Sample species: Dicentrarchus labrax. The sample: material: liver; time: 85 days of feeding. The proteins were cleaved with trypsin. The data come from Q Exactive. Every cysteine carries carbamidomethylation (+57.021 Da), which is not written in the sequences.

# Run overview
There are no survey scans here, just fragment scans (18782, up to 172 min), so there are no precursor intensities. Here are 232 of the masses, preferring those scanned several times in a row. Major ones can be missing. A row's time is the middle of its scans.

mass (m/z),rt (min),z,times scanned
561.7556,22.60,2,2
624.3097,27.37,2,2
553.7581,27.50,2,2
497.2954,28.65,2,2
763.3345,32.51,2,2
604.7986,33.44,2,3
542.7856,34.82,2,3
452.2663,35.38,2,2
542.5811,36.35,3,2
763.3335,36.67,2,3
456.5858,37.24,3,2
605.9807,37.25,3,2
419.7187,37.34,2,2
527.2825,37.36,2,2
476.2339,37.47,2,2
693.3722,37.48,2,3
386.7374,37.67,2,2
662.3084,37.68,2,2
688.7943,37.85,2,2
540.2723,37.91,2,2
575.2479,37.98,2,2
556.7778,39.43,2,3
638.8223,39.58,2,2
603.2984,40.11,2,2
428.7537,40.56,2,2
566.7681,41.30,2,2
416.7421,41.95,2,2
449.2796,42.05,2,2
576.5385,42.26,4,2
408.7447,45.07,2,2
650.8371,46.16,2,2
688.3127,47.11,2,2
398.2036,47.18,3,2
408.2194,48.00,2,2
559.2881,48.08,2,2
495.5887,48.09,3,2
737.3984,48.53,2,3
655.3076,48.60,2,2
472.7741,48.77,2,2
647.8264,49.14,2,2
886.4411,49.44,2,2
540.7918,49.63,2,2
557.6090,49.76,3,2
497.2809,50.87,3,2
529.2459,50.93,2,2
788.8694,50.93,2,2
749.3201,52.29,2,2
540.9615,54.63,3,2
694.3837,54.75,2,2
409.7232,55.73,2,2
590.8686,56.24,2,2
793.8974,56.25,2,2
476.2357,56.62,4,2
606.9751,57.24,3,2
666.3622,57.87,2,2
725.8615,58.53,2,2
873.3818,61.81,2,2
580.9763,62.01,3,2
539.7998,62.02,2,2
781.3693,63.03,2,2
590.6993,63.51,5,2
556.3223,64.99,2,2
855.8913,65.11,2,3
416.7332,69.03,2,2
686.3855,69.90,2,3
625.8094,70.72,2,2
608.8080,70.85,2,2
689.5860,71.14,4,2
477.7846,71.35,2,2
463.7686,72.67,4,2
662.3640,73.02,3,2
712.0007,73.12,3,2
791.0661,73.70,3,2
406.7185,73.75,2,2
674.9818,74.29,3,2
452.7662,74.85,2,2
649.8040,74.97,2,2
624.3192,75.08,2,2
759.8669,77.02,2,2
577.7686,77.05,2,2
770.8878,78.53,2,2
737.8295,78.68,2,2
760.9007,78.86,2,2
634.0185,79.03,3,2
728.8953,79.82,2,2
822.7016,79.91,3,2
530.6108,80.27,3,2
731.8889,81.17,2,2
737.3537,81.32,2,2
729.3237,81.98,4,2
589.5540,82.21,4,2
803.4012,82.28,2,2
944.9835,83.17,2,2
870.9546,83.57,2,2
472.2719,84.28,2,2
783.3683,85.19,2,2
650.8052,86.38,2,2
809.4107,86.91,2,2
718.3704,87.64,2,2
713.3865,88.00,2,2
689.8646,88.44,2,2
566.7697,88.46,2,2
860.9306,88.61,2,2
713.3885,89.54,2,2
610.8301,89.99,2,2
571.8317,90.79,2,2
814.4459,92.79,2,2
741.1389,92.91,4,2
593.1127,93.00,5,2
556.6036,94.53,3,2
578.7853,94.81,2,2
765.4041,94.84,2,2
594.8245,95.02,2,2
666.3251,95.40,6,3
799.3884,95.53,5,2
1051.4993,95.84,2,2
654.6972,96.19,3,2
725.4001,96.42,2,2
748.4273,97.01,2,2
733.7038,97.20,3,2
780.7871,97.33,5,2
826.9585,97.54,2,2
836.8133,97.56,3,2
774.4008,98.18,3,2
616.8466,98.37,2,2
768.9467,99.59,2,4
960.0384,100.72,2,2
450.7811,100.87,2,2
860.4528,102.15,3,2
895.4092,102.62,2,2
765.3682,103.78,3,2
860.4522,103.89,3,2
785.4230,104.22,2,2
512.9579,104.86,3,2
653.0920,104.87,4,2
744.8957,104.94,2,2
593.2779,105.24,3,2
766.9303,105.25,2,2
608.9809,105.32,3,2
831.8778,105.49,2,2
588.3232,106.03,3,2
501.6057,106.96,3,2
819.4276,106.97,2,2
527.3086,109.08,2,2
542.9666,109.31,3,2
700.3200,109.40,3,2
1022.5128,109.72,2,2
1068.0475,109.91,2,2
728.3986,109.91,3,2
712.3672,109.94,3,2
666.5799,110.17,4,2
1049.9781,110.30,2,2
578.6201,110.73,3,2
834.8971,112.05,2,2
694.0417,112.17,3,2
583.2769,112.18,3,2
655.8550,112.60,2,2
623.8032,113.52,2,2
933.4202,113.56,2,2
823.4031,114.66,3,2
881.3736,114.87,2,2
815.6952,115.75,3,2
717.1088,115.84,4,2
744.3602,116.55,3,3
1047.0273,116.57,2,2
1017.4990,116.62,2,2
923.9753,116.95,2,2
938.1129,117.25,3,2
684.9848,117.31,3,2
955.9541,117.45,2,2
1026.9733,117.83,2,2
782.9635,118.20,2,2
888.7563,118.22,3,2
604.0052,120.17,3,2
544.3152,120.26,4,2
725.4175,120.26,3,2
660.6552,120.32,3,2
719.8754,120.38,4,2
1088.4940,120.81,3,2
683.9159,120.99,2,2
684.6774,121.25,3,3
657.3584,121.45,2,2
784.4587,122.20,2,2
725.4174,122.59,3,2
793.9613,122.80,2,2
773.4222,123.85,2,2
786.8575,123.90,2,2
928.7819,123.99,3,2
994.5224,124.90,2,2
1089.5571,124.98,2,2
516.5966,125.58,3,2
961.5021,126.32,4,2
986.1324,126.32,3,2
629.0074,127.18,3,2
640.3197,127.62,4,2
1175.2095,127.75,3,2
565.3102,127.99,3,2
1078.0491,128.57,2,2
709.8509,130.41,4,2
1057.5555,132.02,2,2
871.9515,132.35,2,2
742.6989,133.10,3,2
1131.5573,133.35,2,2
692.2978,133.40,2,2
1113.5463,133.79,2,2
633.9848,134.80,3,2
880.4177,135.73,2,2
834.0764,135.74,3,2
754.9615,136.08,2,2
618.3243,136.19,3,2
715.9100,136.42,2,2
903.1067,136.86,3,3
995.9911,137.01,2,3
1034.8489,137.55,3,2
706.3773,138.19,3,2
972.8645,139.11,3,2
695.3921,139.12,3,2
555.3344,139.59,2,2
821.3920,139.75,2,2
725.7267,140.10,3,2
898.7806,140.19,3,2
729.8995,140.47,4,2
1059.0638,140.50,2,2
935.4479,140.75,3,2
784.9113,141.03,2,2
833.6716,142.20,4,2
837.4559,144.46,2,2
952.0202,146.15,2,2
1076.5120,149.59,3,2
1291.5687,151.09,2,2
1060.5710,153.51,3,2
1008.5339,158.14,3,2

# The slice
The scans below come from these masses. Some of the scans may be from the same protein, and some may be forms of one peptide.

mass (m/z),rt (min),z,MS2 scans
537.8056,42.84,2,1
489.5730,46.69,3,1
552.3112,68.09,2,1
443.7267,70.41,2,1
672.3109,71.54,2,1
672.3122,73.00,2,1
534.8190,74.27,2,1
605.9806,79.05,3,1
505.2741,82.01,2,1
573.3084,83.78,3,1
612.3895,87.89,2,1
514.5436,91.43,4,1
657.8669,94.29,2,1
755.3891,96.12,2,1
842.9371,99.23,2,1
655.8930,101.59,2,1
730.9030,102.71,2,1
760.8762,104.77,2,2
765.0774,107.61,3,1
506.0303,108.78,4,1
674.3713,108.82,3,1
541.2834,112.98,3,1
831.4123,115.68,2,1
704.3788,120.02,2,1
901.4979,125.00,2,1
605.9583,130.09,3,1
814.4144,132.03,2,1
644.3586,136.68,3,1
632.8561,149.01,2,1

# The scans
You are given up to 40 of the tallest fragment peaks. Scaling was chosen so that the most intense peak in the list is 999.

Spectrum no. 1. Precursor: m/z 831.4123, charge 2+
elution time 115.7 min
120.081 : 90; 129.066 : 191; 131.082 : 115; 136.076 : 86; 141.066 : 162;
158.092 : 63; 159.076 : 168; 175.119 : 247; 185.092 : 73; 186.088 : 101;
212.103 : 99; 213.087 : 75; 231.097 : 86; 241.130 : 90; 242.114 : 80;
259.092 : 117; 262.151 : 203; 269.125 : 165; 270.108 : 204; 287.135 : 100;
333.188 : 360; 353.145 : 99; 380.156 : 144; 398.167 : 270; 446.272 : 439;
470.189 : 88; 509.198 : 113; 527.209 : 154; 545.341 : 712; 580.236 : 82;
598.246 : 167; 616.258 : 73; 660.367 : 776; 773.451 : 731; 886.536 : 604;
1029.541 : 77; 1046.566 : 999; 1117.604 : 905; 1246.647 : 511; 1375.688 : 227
ID: GAGTEEACLIDVLASR
Estimated confidence: secure
Other contenders: nothing close
From: Annexin (anxa4, A0A8P4KQ98)
Annotation:
ion	m/z
b2	129.066
int. GT-28	131.082
int. GT-18	141.066
a3	158.092
int. GT	159.076
y1	175.119
b3	186.088
int. TE-18	213.087
int. TE	231.097
int. EE	259.092
y2	262.151
b4-18	269.125
b4	287.135
y3	333.188
b5-18	398.167
y4	446.272
b6-18	527.209
y5	545.341
b7-18	598.246
b7	616.258
y6	660.367
y7	773.451
y8	886.536
y9-17	1029.541
y9	1046.566
y10	1117.604
y11	1246.647
y12	1375.688

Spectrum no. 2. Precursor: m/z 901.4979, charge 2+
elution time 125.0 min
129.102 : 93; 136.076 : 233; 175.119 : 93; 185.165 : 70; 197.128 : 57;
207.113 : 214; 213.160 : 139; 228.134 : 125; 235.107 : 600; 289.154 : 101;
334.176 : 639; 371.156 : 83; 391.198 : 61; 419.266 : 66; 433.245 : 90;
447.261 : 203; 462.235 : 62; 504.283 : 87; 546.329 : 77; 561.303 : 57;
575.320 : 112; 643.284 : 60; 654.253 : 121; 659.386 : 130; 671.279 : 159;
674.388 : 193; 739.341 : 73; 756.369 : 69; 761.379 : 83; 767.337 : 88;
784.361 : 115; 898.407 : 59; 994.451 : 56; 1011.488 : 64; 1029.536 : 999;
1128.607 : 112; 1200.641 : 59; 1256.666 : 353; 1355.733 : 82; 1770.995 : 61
ID: AYVLVGAVPSADNWIVK
Estimated confidence: probable
Other contenders: nothing close
From: Endonuclease domain-containing 1 protein (si:dkey-243k1.3, A0A8P4FZ56)
Annotation:
ion	m/z
y1-18	129.102
imm Y	136.076
int. VL-28	185.165
int. VP	197.128
a2	207.113
int. VL	213.160
int. VGA	228.134
b2	235.107
b3	334.176
int. PSAD	371.156
a4	419.266
b4	447.261
b5	546.329
y5	659.386
int. PSADNW	671.279
b7	674.388
y9	1029.536
y10	1128.607
y12	1256.666
y13	1355.733

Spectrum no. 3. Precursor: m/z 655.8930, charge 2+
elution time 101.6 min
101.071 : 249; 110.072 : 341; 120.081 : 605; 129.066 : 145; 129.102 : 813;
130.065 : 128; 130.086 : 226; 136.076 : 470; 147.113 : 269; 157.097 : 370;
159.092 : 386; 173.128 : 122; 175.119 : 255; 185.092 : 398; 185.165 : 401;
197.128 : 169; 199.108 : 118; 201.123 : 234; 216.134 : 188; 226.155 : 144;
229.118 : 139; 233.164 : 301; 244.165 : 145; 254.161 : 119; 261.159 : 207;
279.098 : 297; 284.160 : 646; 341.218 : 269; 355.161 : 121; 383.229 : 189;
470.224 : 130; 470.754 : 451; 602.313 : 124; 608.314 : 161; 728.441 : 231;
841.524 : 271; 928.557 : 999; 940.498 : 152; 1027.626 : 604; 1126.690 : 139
ID: SPVVSLNNLIVR
Estimated confidence: secure
Other contenders: nothing close
From: Rho guanine nucleotide exchange factor 2 (arhgef2b, A0A8P4GDX9)
Annotation:
ion	m/z
a2	157.097
y1	175.119
b2	185.092
b3	284.160
int. NLI	341.218
b4	383.229
y6	728.441
y7	841.524
y8	928.557
y9	1027.626
y10	1126.690

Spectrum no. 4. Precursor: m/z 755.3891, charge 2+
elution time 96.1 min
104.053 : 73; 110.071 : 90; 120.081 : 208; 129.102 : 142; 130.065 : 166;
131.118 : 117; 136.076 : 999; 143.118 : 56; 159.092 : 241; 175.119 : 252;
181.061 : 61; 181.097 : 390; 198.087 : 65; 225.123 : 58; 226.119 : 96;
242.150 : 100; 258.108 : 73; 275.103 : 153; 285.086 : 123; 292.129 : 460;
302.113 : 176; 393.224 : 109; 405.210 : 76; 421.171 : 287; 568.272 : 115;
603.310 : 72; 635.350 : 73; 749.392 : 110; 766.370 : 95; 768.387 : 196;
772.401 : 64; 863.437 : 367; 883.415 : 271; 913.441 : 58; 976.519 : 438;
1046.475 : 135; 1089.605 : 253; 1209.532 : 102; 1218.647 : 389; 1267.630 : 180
ID: YQEIINNLEFAR
Estimated confidence: secure
Other contenders: nothing close
From: Cell cycle associated protein 1a (A0A8C4HJ81)
Annotation:
ion	m/z
imm F	120.081
imm Y	136.076
y1	175.119
int. QE	258.108
b2-17	275.103
b2	292.129
y3	393.224
b3	421.171
y5	635.350
y6	749.392
y7	863.437
y8	976.519
y9	1089.605
y10	1218.647

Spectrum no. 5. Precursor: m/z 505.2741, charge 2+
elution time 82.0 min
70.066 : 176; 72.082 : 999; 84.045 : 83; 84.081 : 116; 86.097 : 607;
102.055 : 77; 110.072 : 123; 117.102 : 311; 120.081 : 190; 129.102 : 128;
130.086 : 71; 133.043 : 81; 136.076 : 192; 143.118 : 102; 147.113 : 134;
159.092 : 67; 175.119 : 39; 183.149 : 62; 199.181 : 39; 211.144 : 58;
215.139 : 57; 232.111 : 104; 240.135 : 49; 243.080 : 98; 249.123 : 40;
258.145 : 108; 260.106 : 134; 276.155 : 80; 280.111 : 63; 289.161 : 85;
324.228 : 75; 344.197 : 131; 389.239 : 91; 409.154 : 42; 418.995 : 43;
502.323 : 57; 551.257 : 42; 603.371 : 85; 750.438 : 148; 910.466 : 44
ID: VCFTLLEK
Estimated confidence: secure
Other contenders: nothing close
From: YKT6 v-SNARE homolog (ykt6, A0A8P4KM99)
Annotation:
ion	m/z
imm V	72.082
imm E-18	84.045
imm K-17	84.081
imm L/I	86.097
imm E	102.055
imm F	120.081
y1-18	129.102
y1-17	130.086
imm C(cam)	133.043
y1	147.113
int. TL	215.139
a2	232.111
int. FT	249.123
y2-18	258.145
b2	260.106
y2	276.155
y3	389.239
int. CFT	409.154
y4	502.323
y5	603.371
y6	750.438
y7	910.466

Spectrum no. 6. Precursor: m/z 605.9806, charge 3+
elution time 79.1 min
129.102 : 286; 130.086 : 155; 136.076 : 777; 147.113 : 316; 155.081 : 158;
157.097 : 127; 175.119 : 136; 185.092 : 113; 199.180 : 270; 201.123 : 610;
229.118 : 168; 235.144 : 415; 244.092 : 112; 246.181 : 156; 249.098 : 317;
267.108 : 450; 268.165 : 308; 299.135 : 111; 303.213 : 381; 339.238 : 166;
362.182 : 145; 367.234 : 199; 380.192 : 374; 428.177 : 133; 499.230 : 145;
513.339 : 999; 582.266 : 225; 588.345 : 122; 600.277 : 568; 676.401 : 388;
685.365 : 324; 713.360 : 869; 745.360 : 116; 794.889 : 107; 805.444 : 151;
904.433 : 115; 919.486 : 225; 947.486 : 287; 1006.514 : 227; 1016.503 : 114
ID: EHIYGLPSNEYPGLVK
Estimated confidence: secure
Other contenders: nothing close
From: Peroxisomal sarcosine oxidase (pipox, A0A8C4E2U3)
Annotation:
ion	m/z
y1-18	129.102
y1-17	130.086
imm Y	136.076
y1	147.113
int. PG	155.081
int. PS-28	157.097
int. PS	185.092
int. NE	244.092
y2	246.181
b2-18	249.098
b2	267.108
int. GLP	268.165
int. PSN	299.135
b3-18	362.182
int. PGLV	367.234
b3	380.192
int. PSNE	428.177
y5	513.339
b5-18	582.266
b5	600.277
y6	676.401
a6	685.365
b6	713.360
y7	805.444
y8	919.486
y9	1006.514

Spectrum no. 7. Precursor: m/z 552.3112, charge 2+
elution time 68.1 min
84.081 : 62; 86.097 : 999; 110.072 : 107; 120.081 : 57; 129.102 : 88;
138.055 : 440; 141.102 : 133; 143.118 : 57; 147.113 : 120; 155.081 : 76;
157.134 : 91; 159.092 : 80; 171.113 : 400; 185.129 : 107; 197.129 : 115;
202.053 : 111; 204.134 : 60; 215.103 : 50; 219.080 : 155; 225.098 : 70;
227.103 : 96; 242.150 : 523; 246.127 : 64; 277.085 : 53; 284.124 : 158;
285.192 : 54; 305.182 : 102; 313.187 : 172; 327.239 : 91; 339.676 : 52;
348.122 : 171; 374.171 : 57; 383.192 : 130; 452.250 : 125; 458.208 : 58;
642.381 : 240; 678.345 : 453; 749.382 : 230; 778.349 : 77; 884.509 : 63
ID: LGALAPEFTGK
Estimated confidence: secure
Other contenders: nothing close
From: Endoplasmic reticulum resident protein 27 (LOC127354596, A0A8C4F509)
Annotation:
ion	m/z
imm K-17	84.081
imm L/I	86.097
imm F	120.081
y1-18	129.102
a2	143.118
y1	147.113
int. AL-28	157.134
b2	171.113
int. AL	185.129
y2	204.134
int. PE	227.103
b3	242.150
y3	305.182
int. GALA	313.187
y6^2	339.676
int. PEF	374.171
y4	452.250
y6	678.345
y7	749.382

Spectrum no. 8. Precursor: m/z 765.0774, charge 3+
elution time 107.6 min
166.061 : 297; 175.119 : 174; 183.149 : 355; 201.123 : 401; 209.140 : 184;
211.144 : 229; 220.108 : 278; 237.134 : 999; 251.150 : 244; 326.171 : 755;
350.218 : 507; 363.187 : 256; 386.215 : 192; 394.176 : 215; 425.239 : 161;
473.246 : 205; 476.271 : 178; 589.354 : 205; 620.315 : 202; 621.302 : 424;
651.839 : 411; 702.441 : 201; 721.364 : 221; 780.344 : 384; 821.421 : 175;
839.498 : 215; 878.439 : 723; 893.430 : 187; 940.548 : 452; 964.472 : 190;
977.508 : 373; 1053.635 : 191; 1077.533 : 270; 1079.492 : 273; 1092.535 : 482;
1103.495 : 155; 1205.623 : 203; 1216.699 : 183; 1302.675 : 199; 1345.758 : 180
ID: VHLQQDVEGAYLTHLLLSEK
Estimated confidence: secure
Other contenders: nothing close
From: Cytochrome P450 family 27 subfamily A member 3 (A0A8C4FEL1)
Annotation:
ion	m/z
a2	209.140
b2	237.134
b3	350.218
y3	363.187
y4	476.271
y5	589.354
y6	702.441
b6	721.364
y7	839.498
y8	940.548
y9	1053.635
b10	1077.533
y10	1216.699
Likely interfering peptide: DLPLDVGTVGGLSCK [z=2] - b3 326.171, y3 394.176, y6 621.302, y8 821.421, y9 878.439, y10 977.508, y11 1092.535, y12 1205.623, y13 1302.675

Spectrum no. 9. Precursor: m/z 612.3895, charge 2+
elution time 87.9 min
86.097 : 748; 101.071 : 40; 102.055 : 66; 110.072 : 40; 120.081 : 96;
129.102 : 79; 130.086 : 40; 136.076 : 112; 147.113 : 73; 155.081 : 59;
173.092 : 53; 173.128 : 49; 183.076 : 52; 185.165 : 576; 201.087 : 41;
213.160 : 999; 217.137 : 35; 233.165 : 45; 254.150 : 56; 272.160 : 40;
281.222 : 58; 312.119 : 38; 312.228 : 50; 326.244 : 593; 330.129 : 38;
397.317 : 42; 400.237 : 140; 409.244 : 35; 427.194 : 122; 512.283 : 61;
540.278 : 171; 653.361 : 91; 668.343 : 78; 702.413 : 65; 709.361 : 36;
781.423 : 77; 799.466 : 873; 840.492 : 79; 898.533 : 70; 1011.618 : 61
ID: LVLVPGSGQIIK
Estimated confidence: probable
Other contenders: nothing close
From: ATP-binding cassette sub-family D member 3 (abcd3a, A0A8C4HLA8)
Annotation:
ion	m/z
imm L/I	86.097
imm Q	101.071
y1-18	129.102
y1-17	130.086
y1	147.113
int. PG	155.081
a2	185.165
b2	213.160
int. VPG	254.150
int. VLV	312.228
b3	326.244
y8^2	400.237
int. PGSGQ	427.194
int. PGSGQI	540.278
y7	702.413
y8	799.466
y9	898.533
y10	1011.618

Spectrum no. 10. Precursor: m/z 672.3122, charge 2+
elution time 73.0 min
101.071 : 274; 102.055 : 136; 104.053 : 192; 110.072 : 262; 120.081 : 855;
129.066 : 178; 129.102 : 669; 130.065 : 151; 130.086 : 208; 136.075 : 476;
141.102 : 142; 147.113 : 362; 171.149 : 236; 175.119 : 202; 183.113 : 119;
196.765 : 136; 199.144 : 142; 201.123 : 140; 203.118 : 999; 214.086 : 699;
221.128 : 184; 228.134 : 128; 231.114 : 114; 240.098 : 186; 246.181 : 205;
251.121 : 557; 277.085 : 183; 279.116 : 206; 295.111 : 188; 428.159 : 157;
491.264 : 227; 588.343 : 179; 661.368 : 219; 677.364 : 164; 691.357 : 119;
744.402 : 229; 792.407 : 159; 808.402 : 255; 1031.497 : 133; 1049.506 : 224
ID: FM[Oxidation]EQMGINMVK
Estimated confidence: secure
Other contenders: nothing close
From: Cellular retinoic acid-binding protein 1 (IGFBP, W8FWJ4)
Annotation:
ion	m/z
imm Q	101.071
imm E	102.055
imm M	104.053
imm F	120.081
y1-18	129.102
y1-17	130.086
y1	147.113
b2-64	231.114
y2	246.181
b2	295.111
y4	491.264
y6	661.368
y7	792.407
y9-18	1031.497
y9	1049.506

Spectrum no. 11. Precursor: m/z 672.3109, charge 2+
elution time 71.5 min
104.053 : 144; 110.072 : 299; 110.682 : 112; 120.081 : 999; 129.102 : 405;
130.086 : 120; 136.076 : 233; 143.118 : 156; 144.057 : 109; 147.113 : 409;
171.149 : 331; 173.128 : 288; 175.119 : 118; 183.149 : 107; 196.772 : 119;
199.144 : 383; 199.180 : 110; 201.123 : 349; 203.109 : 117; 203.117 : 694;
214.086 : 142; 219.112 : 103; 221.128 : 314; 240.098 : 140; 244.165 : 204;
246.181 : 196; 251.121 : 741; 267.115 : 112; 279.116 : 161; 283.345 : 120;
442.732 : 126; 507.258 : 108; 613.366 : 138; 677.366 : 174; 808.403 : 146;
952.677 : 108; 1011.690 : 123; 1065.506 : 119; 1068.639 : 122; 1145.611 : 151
ID: FMEQMGINM[Oxidation]VK
Estimated confidence: secure
Other contenders: nothing close
From: Cellular retinoic acid-binding protein 1 (IGFBP, W8FWJ4)
Annotation:
ion	m/z
imm M	104.053
imm F	120.081
y1-18	129.102
y1-17	130.086
y1	147.113
y2	246.181
a2	251.121
b2	279.116
y4	507.258
y6-64	613.366
y6	677.366
y7	808.403
y9	1065.506

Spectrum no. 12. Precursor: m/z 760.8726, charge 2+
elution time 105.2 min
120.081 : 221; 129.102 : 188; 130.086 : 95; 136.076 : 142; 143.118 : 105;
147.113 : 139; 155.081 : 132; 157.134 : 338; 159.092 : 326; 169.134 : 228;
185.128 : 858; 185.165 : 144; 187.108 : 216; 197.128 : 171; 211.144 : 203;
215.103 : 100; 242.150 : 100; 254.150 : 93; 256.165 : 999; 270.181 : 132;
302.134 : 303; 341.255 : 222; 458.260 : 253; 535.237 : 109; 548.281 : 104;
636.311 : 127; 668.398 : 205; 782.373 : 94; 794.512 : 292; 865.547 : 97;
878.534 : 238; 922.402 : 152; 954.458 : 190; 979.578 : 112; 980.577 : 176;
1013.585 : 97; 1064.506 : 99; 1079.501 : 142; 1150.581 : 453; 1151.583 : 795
ID: AALWSSEIDSWQK
Estimated confidence: probable
Other contenders: nothing close
From: Apolipoprotein L (LOC127356218, A0A8P4G0G7)
Annotation:
ion	m/z
y1-18	129.102
y1-17	130.086
y1	147.113
imm W	159.092
b3	256.165
y4	548.281
y9	1079.501

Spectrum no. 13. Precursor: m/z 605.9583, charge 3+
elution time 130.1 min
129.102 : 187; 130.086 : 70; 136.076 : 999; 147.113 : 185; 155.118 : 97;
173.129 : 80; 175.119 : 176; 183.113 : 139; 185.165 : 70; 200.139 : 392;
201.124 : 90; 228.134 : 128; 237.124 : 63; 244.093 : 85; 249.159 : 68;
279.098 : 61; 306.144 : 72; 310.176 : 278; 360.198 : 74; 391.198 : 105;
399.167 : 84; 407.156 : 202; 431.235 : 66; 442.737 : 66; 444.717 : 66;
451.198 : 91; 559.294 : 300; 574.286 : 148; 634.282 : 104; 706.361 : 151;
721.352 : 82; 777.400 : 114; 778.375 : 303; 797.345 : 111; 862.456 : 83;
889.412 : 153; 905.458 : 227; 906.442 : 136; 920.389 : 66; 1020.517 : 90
ID: NLYDQYLQGFTYYK
Estimated confidence: secure
Other contenders: nothing close
From: ATP-binding cassette sub-family D member 3 (abcd3a, A0A8C4HLA8)
Annotation:
ion	m/z
y1-18	129.102
y1-17	130.086
imm Y	136.076
y1	147.113
a2	200.139
b2	228.134
y3^2	237.124
int. DQ	244.093
int. YD	279.098
int. GFT	306.144
y2	310.176
b3	391.198
int. YDQ	407.156
y7-18^2	444.717
y4	574.286
b5	634.282
y5	721.352
y6	778.375
b6	797.345
y7-17	889.412
y7	906.442

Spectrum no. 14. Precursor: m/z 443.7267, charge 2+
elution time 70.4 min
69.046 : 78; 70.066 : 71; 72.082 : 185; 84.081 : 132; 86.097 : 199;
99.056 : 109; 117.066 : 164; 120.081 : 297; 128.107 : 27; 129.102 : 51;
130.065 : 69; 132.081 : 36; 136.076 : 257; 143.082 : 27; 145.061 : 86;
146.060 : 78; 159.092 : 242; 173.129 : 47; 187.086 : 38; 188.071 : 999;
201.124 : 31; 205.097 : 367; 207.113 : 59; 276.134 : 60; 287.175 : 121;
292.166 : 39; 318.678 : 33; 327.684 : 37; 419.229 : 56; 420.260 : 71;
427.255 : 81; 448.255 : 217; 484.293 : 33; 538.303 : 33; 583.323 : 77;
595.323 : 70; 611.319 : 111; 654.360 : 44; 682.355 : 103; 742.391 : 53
ID: QFGYFPK
Estimated confidence: uncertain
Other contenders: nothing close
From: SH3 domain-containing protein (A0A8P4GC86), if the peptide is right
Annotation:
ion	m/z
imm P	70.066
imm K-17	84.081
imm F	120.081
y1-18	129.102
imm Y	136.076
b2	276.134
y5	611.319

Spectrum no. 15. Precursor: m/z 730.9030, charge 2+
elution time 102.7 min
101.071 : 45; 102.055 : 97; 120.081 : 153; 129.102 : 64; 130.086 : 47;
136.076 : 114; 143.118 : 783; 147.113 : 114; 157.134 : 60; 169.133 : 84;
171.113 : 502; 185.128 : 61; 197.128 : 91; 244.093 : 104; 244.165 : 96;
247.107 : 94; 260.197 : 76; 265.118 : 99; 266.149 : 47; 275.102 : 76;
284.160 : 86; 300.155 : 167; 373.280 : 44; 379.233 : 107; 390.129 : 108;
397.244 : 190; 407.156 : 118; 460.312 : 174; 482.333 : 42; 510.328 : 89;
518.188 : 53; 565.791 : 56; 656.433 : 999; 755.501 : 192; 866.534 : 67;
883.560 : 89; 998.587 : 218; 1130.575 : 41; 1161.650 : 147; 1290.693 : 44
ID: GIEYDQVPVSLIK
Estimated confidence: secure
Other contenders: nothing close
From: Maleylacetoacetate isomerase (gstz1, A0A8P4G375)
Annotation:
ion	m/z
imm Q	101.071
imm E	102.055
y1-18	129.102
y1-17	130.086
imm Y	136.076
a2	143.118
y1	147.113
int. VP-28	169.133
b2	171.113
int. VP	197.128
int. DQ	244.093
y2	260.197
int. PVS-18	266.149
int. PVS	284.160
b3	300.155
y3	373.280
int. PVSL	397.244
int. YDQ	407.156
y4	460.312
int. PVSLI	510.328
y6	656.433
y7	755.501
y8-17	866.534
y8	883.560
y9	998.587
y10	1161.650
y11	1290.693

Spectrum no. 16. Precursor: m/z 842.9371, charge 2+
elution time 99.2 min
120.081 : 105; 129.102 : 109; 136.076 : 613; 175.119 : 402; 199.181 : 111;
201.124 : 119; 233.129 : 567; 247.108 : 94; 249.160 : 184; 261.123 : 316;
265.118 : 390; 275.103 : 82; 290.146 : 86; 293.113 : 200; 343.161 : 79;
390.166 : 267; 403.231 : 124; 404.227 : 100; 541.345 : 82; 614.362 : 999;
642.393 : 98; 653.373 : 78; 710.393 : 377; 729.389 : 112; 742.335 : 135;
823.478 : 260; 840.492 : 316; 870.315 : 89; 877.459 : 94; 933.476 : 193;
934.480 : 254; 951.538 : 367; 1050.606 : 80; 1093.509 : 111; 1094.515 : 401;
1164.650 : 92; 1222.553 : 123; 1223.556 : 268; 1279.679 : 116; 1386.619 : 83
ID: EYLDNVQLGHILDR
Estimated confidence: secure
Other contenders: nothing close
From: ATP-binding cassette sub-family D member 3 (abcd3a, A0A8C4HLA8)
Annotation:
ion	m/z
imm Y	136.076
y1	175.119
a2	265.118
b2-18	275.103
y2	290.146
b2	293.113
int. LDN	343.161
y3	403.231
y5	653.373
y6	710.393
y7	823.478
y8	951.538
y9	1050.606
y10	1164.650
y11	1279.679
Likely interfering peptide: LSPYECGFDPLGTAR [z=2] - b2 201.124, y4 404.227, y6 614.362, y7 729.389, y9 933.476, y10 1093.509, y11 1222.553

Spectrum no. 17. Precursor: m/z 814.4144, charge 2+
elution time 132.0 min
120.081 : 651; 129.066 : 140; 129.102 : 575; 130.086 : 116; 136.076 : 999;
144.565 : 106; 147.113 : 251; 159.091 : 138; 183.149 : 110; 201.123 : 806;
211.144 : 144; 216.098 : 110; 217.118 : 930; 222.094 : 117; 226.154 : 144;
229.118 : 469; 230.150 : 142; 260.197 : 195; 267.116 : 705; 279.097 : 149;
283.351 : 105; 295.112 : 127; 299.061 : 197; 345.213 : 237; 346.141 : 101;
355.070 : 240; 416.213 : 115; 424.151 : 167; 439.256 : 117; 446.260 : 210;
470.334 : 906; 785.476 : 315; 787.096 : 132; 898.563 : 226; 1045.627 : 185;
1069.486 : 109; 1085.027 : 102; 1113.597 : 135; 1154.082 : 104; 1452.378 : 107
ID: DLYDFSSQLLTKPT
Estimated confidence: probable
Other contenders: nothing close
From: WD repeat-containing protein 18 (A0A8P4G2H6)
Annotation:
ion	m/z
imm F	120.081
imm Y	136.076
a2	201.123
int. SQ	216.098
y2	217.118
int. KP	226.154
b2	229.118
int. TK	230.150
int. YD	279.097
y3	345.213
int. SSQL	416.213
y4	446.260
b9	1069.486

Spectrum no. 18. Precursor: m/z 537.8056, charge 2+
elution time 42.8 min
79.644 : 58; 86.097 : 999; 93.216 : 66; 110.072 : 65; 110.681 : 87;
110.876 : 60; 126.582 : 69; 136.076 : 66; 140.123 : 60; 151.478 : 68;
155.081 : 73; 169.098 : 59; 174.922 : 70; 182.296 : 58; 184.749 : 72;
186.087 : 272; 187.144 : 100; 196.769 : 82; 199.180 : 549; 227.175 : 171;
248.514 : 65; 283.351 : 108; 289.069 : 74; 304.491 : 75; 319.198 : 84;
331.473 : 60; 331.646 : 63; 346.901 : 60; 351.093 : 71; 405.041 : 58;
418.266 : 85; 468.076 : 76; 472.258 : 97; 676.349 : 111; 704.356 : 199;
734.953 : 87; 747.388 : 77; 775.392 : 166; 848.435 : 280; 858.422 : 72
ID: LLTAEEVATK
Estimated confidence: secure
Other contenders: nothing close
From: Tropomyosin 1 (tpm1, A0A8C4NIR6)
Annotation:
ion	m/z
imm L/I	86.097
a2	199.180
b2	227.175
y3	319.198
y4	418.266
y9-18^2	472.258
y6	676.349
y7	747.388
y8	848.435

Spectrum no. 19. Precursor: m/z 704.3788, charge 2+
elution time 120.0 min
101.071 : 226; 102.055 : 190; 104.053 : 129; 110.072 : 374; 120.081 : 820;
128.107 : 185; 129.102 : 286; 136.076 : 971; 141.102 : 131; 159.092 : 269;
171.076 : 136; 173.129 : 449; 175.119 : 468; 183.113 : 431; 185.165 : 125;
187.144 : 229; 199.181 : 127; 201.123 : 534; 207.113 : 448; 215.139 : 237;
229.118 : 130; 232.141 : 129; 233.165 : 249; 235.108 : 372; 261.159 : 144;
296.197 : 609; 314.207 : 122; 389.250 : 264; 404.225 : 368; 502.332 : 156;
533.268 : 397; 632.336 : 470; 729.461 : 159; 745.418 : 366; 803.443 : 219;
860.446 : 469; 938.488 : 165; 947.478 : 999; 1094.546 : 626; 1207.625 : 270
ID: VTLFSDLVEATGR
Estimated confidence: secure
Other contenders: nothing close
From: Rho guanine nucleotide exchange factor 2 (arhgef2b, A0A8P4GDX9)
Annotation:
ion	m/z
imm E	102.055
imm F	120.081
a2	173.129
y1	175.119
b2-18	183.113
int. TL-28	187.144
b2	201.123
int. FS-28	207.113
int. TL	215.139
int. DL	229.118
y2	232.141
int. LF-28	233.165
int. FS	235.108
int. LF	261.159
b3-18	296.197
b3	314.207
y4	404.225
y5	533.268
y6	632.336
y7	745.418
y8	860.446
y9	947.478
y10	1094.546
y11	1207.625

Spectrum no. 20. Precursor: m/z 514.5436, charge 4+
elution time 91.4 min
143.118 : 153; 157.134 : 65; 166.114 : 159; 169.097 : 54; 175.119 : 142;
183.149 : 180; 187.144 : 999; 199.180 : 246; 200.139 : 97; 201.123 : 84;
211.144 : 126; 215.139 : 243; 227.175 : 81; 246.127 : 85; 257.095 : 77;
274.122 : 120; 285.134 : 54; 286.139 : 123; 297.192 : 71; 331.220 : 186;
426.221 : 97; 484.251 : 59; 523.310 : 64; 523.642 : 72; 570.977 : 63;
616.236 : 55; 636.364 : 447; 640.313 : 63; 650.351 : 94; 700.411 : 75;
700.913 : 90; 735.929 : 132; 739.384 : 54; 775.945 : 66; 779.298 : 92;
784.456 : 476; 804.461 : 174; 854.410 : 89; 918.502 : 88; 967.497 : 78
ID: TLLCPAKPINLQFLDRR
Estimated confidence: probable
Other contenders: nothing close
From: Cytochrome P450 family 27 subfamily A member 3 (A0A8C4FEL1)
Annotation:
ion	m/z
y2^2	166.114
int. PA	169.097
y1	175.119
int. PI-28	183.149
a2	187.144
int. LL-28	199.180
int. AK	200.139
int. PI	211.144
b2	215.139
int. LL	227.175
int. LC-28	246.127
int. LC	274.122
int. PAK	297.192
y2	331.220
y13^3	523.310
y13^3 M+1	523.642
y10^2	636.364
y11^2	700.411
y11^2 M+1	700.913
y12^2	735.929
y13-17^2	775.945
y13^2	784.456

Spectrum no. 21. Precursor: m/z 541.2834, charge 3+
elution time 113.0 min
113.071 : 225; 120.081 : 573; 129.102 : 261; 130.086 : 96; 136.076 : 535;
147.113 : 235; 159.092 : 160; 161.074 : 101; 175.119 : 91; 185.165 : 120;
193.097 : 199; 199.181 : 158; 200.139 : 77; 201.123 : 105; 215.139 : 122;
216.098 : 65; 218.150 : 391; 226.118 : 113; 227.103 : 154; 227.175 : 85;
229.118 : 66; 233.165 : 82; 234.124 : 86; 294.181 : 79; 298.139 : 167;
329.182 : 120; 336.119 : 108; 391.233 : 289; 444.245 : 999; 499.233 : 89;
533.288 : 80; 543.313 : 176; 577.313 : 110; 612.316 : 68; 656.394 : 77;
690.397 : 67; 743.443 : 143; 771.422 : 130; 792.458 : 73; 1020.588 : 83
ID: unassigned

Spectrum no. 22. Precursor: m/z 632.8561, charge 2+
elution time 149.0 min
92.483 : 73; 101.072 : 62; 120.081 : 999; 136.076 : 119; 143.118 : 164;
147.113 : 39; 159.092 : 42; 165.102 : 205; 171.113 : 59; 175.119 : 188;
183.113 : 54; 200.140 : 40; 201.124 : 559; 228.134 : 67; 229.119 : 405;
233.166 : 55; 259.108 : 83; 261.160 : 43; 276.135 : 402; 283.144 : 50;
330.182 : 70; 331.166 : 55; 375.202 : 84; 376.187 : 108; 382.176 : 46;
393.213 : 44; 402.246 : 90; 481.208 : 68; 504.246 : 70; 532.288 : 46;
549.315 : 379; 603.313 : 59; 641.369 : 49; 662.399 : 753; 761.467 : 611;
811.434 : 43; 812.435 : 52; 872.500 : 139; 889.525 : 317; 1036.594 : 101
ID: DLFQVIFNIR
Estimated confidence: secure
Other contenders: nothing close
From: DAB adaptor protein 2 (dab2, A0A8C4F0X1)
Annotation:
ion	m/z
imm Q	101.072
imm F	120.081
y1	175.119
int. QV-28	200.140
a2	201.124
int. QV	228.134
b2	229.119
int. LF-28	233.166
int. LF	261.160
int. FQ	276.135
int. FQV	375.202
b3	376.187
y3	402.246
b4	504.246
y4-17	532.288
y4	549.315
b5	603.313
y5	662.399
y6	761.467
y7-17	872.500
y7	889.525
y8	1036.594

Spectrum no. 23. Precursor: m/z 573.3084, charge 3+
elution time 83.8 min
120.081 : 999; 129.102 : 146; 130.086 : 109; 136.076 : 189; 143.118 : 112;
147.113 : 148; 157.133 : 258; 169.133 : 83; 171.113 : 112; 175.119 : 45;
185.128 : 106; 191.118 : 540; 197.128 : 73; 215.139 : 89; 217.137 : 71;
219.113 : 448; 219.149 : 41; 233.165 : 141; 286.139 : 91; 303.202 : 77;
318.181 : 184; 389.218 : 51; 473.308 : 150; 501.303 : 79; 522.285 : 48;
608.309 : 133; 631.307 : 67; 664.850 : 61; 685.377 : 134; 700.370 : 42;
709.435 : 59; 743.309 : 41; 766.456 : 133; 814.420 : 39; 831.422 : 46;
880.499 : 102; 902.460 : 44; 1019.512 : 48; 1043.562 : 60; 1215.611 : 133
ID: unknown

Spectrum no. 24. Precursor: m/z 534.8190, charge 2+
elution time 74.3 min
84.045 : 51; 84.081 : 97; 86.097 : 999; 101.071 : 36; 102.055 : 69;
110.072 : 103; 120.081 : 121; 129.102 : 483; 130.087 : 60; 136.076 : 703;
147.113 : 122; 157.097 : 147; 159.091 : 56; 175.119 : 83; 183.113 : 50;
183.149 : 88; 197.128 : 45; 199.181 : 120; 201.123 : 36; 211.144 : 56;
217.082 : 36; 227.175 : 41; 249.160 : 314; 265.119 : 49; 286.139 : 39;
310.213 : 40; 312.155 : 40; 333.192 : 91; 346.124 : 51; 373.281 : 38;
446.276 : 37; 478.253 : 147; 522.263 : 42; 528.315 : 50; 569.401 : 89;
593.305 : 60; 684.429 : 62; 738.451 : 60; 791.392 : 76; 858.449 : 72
ID: GVEVDPVLIK
Estimated confidence: secure
Other contenders: nothing close
From: Dynamin-like GTPase OPA1, mitochondrial (opa1, A0A8C4FBA7)
Annotation:
ion	m/z
imm E-18	84.045
imm K-17	84.081
imm L/I	86.097
imm E	102.055
a2	129.102
y1-17	130.087
y1	147.113
b2	157.097
int. PV	197.128
int. LI-28	199.181
int. LI	227.175
b3	286.139
int. PVL	310.213
int. VDP	312.155
y3	373.281
y5	569.401
y6	684.429

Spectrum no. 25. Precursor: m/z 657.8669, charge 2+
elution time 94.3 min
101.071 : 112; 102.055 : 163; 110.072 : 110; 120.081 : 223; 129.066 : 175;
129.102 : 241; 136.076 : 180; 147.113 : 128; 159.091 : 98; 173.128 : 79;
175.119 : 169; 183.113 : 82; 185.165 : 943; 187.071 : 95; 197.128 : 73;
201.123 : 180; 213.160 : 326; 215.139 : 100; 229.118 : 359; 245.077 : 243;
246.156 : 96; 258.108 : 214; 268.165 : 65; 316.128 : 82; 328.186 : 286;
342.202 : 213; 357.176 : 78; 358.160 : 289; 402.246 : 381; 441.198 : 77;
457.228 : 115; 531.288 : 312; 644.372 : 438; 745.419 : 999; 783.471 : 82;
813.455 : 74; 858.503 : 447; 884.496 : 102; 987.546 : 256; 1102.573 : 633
ID: VLDELTLEGVAR
Estimated confidence: secure
Other contenders: nothing close
From: NAD-dependent protein deacetylase (sirt2, A0A8C4I2M0)
Annotation:
ion	m/z
imm E	102.055
y1	175.119
a2	185.165
int. EG	187.071
int. LT-18	197.128
int. LD-28	201.123
b2	213.160
int. LT	215.139
int. LD	229.118
int. DE	245.077
y2	246.156
b3	328.186
int. EGVA	357.176
int. LDE	358.160
y4	402.246
b4	457.228
y5	531.288
y6	644.372
y7	745.419
y8	858.503
y9	987.546
y10	1102.573

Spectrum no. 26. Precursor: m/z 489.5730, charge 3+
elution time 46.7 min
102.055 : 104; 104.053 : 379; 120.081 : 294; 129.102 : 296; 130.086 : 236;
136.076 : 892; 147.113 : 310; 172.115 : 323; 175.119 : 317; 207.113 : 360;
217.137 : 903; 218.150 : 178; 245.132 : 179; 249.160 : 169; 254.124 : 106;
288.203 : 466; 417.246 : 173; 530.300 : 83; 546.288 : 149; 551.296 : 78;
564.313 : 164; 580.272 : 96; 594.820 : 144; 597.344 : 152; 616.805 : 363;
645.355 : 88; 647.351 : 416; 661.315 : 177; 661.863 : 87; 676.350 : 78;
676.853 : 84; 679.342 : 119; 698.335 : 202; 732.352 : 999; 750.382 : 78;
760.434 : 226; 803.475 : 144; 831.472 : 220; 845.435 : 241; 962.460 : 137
ID: AYNRPADDFEIR
Estimated confidence: secure
Other contenders: nothing close
From: Acireductone dioxygenase (ADI1, A0A8C4EKU5)
Annotation:
ion	m/z
imm E	102.055
imm F	120.081
imm Y	136.076
y1	175.119
a2	207.113
y2	288.203
y3	417.246
y4	564.313
y10^2	616.805
y5	679.342
y11^2	698.335
y8	962.460

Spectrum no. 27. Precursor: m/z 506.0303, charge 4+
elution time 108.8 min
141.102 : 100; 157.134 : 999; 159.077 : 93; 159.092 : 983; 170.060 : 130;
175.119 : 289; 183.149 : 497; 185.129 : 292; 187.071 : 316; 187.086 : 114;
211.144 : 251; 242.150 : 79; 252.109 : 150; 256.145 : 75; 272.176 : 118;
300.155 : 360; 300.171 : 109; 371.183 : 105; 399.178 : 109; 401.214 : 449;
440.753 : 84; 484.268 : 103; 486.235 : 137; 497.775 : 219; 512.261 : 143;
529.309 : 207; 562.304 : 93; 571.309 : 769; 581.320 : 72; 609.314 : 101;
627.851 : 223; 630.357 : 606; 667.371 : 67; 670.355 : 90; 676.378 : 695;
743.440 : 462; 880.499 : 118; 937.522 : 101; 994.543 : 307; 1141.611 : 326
ID: ALGELWPLFGGHLTKPER
Estimated confidence: secure
Other contenders: nothing close
From: ATP-binding cassette sub-family D member 3 (abcd3a, A0A8C4HLA8)
Annotation:
ion	m/z
a2	157.134
int. GE-28	159.077
imm W	159.092
y1	175.119
int. PL-28	183.149
b2	185.129
int. GE	187.071
int. PL	211.144
b3	242.150
int. GGH	252.109
int. LW-28	272.176
int. LGE	300.155
int. LW	300.171
int. FGGH	399.178
y3	401.214
y7^2	440.753
int. GELW	486.235
y9^2	497.775
y4	529.309
y10-18^2	562.304
y10^2	571.309
int. PLFGGH	609.314
y11^2	627.851
y5	630.357
y12-18^2	667.371
b6	670.355
y12^2	676.378
y6	743.440
b8	880.499
y8	937.522
y9	994.543
b11	1141.611

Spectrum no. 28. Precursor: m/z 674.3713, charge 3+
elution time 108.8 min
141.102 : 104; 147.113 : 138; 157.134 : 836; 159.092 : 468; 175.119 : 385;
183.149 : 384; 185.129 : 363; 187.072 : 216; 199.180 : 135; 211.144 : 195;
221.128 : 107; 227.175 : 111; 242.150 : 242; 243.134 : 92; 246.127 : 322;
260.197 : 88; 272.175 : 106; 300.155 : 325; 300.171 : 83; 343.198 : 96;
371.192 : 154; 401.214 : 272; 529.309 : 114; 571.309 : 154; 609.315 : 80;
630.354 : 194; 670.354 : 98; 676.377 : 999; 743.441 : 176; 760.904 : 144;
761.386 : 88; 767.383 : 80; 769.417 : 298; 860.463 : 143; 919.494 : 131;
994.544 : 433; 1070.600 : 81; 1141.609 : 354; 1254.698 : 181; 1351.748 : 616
Same neutral mass as scan 27, at another charge and at about the same time. Recurring here: scan 27's y1, y3, y4, y5, y6, y9, y10^2 and y12^2.
ID: ALGELWPLFGGHLTKPER
Estimated confidence: secure
Other contenders: nothing close
From: ATP-binding cassette sub-family D member 3 (abcd3a, A0A8C4HLA8)
Annotation:
ion	m/z
a2	157.134
imm W	159.092
y1	175.119
int. PL-28	183.149
b2	185.129
int. GE	187.072
int. PL	211.144
b3	242.150
int. EL	243.134
int. LW-28	272.175
int. LGE	300.155
int. LW	300.171
a4	343.198
b4	371.192
y3	401.214
y4	529.309
y10^2	571.309
int. PLFGGH	609.315
y5	630.354
b6	670.354
y12^2	676.377
y6	743.441
y13-17^2	760.904
y13^2	769.417
y9	994.544
b11	1141.609
y11	1254.698
y12	1351.748

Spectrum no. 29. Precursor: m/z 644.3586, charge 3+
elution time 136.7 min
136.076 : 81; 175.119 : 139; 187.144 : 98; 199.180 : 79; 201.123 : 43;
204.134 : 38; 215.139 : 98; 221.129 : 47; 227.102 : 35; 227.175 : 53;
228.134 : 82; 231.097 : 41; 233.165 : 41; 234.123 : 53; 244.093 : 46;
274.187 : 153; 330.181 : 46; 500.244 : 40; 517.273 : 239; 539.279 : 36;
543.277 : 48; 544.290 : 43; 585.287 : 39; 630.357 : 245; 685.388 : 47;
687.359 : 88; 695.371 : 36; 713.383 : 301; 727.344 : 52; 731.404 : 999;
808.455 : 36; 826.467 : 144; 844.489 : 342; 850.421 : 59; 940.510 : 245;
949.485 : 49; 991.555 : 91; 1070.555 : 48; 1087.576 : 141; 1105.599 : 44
ID: KLDADGLLNFITINEVR
Estimated confidence: secure
Other contenders: nothing close
From: Endoplasmic reticulum resident protein 27 (LOC127354596, A0A8C4F509)
Annotation:
ion	m/z
y1	175.119
int. IT-28	187.144
int. LL-28	199.180
int. IT	215.139
int. LL	227.175
int. LN	228.134
int. NE	244.093
y2	274.187
y4-17	500.244
y4	517.273
b5	543.277
b10^2	544.290
y5	630.357
a7	685.388
b7-18	695.371
b7	713.383
y6	731.404
b8-18	808.455
b8	826.467
y7	844.489
b9	940.510
y8	991.555
b10-17	1070.555
b10	1087.576
y9	1105.599

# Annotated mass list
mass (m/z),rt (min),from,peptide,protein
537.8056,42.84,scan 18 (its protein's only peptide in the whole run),LLTAEEVATK,tpm1 (rests on one peptide)
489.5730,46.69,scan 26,AYNRPADDFEIR,ADI1
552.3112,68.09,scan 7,LGALAPEFTGK,Endoplasmic reticulum resident protein 27 (A0A8C4F509)
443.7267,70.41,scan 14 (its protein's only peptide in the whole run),QFGYFPK (only a guess),"SH3 domain-containing protein (A0A8P4GC86), if the peptide is right (rests on one peptide)"
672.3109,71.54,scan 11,FMEQMGINM[Oxidation]VK,IGFBP
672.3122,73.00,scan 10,FM[Oxidation]EQMGINMVK,IGFBP
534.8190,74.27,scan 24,GVEVDPVLIK,opa1
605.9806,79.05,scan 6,EHIYGLPSNEYPGLVK,pipox
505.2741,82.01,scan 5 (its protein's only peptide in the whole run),VCFTLLEK,ykt6 (rests on one peptide)
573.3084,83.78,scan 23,not assigned,-
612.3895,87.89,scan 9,LVLVPGSGQIIK,abcd3a
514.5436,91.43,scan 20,TLLCPAKPINLQFLDRR,Cytochrome P450 family 27 subfamily A member 3 (A0A8C4FEL1)
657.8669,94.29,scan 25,VLDELTLEGVAR,sirt2
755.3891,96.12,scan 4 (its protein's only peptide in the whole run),YQEIINNLEFAR,Cell cycle associated protein 1a (A0A8C4HJ81) (rests on one peptide)
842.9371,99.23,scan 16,EYLDNVQLGHILDR,abcd3a
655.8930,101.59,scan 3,SPVVSLNNLIVR,arhgef2b
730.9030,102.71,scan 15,GIEYDQVPVSLIK,gstz1
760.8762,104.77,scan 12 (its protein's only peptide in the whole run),AALWSSEIDSWQK,Apolipoprotein L (A0A8P4G0G7) (rests on one peptide)
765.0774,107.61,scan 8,VHLQQDVEGAYLTHLLLSEK,Cytochrome P450 family 27 subfamily A member 3 (A0A8C4FEL1)
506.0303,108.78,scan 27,ALGELWPLFGGHLTKPER,abcd3a
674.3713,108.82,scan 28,ALGELWPLFGGHLTKPER,abcd3a
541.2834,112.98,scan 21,not assigned,-
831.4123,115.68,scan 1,GAGTEEACLIDVLASR,anxa4
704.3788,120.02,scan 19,VTLFSDLVEATGR,arhgef2b
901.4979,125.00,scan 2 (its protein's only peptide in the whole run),AYVLVGAVPSADNWIVK,si:dkey-243k1.3 (rests on one peptide)
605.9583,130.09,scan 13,NLYDQYLQGFTYYK,abcd3a
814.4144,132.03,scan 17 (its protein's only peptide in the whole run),DLYDFSSQLLTKPT,WD repeat-containing protein 18 (A0A8P4G2H6) (rests on one peptide)
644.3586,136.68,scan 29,KLDADGLLNFITINEVR,Endoplasmic reticulum resident protein 27 (A0A8C4F509)
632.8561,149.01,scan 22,DLFQVIFNIR,dab2

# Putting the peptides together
- Scans 3 and 19: 2 peptides of Rho guanine nucleotide exchange factor 2 (arhgef2b, A0A8P4GDX9). These scans cover residues 521-532 and 616-628 of its 920 residues.
- Scans 7 and 29: 2 peptides of Endoplasmic reticulum resident protein 27 (LOC127354596, A0A8C4F509). These scans cover residues 109-125 and 165-175 of its 254 residues.
- Scans 8 and 20: 2 peptides of Cytochrome P450 family 27 subfamily A member 3 (A0A8C4FEL1). These scans cover residues 338-357 and 550-566 of its 580 residues.
- Scans 9, 13, 16, 27 and 28: 4 peptides of ATP-binding cassette sub-family D member 3 (abcd3a, A0A8C4HLA8). These scans cover residues 161-174, 424-435, 485-502 and 544-557 of its 659 residues.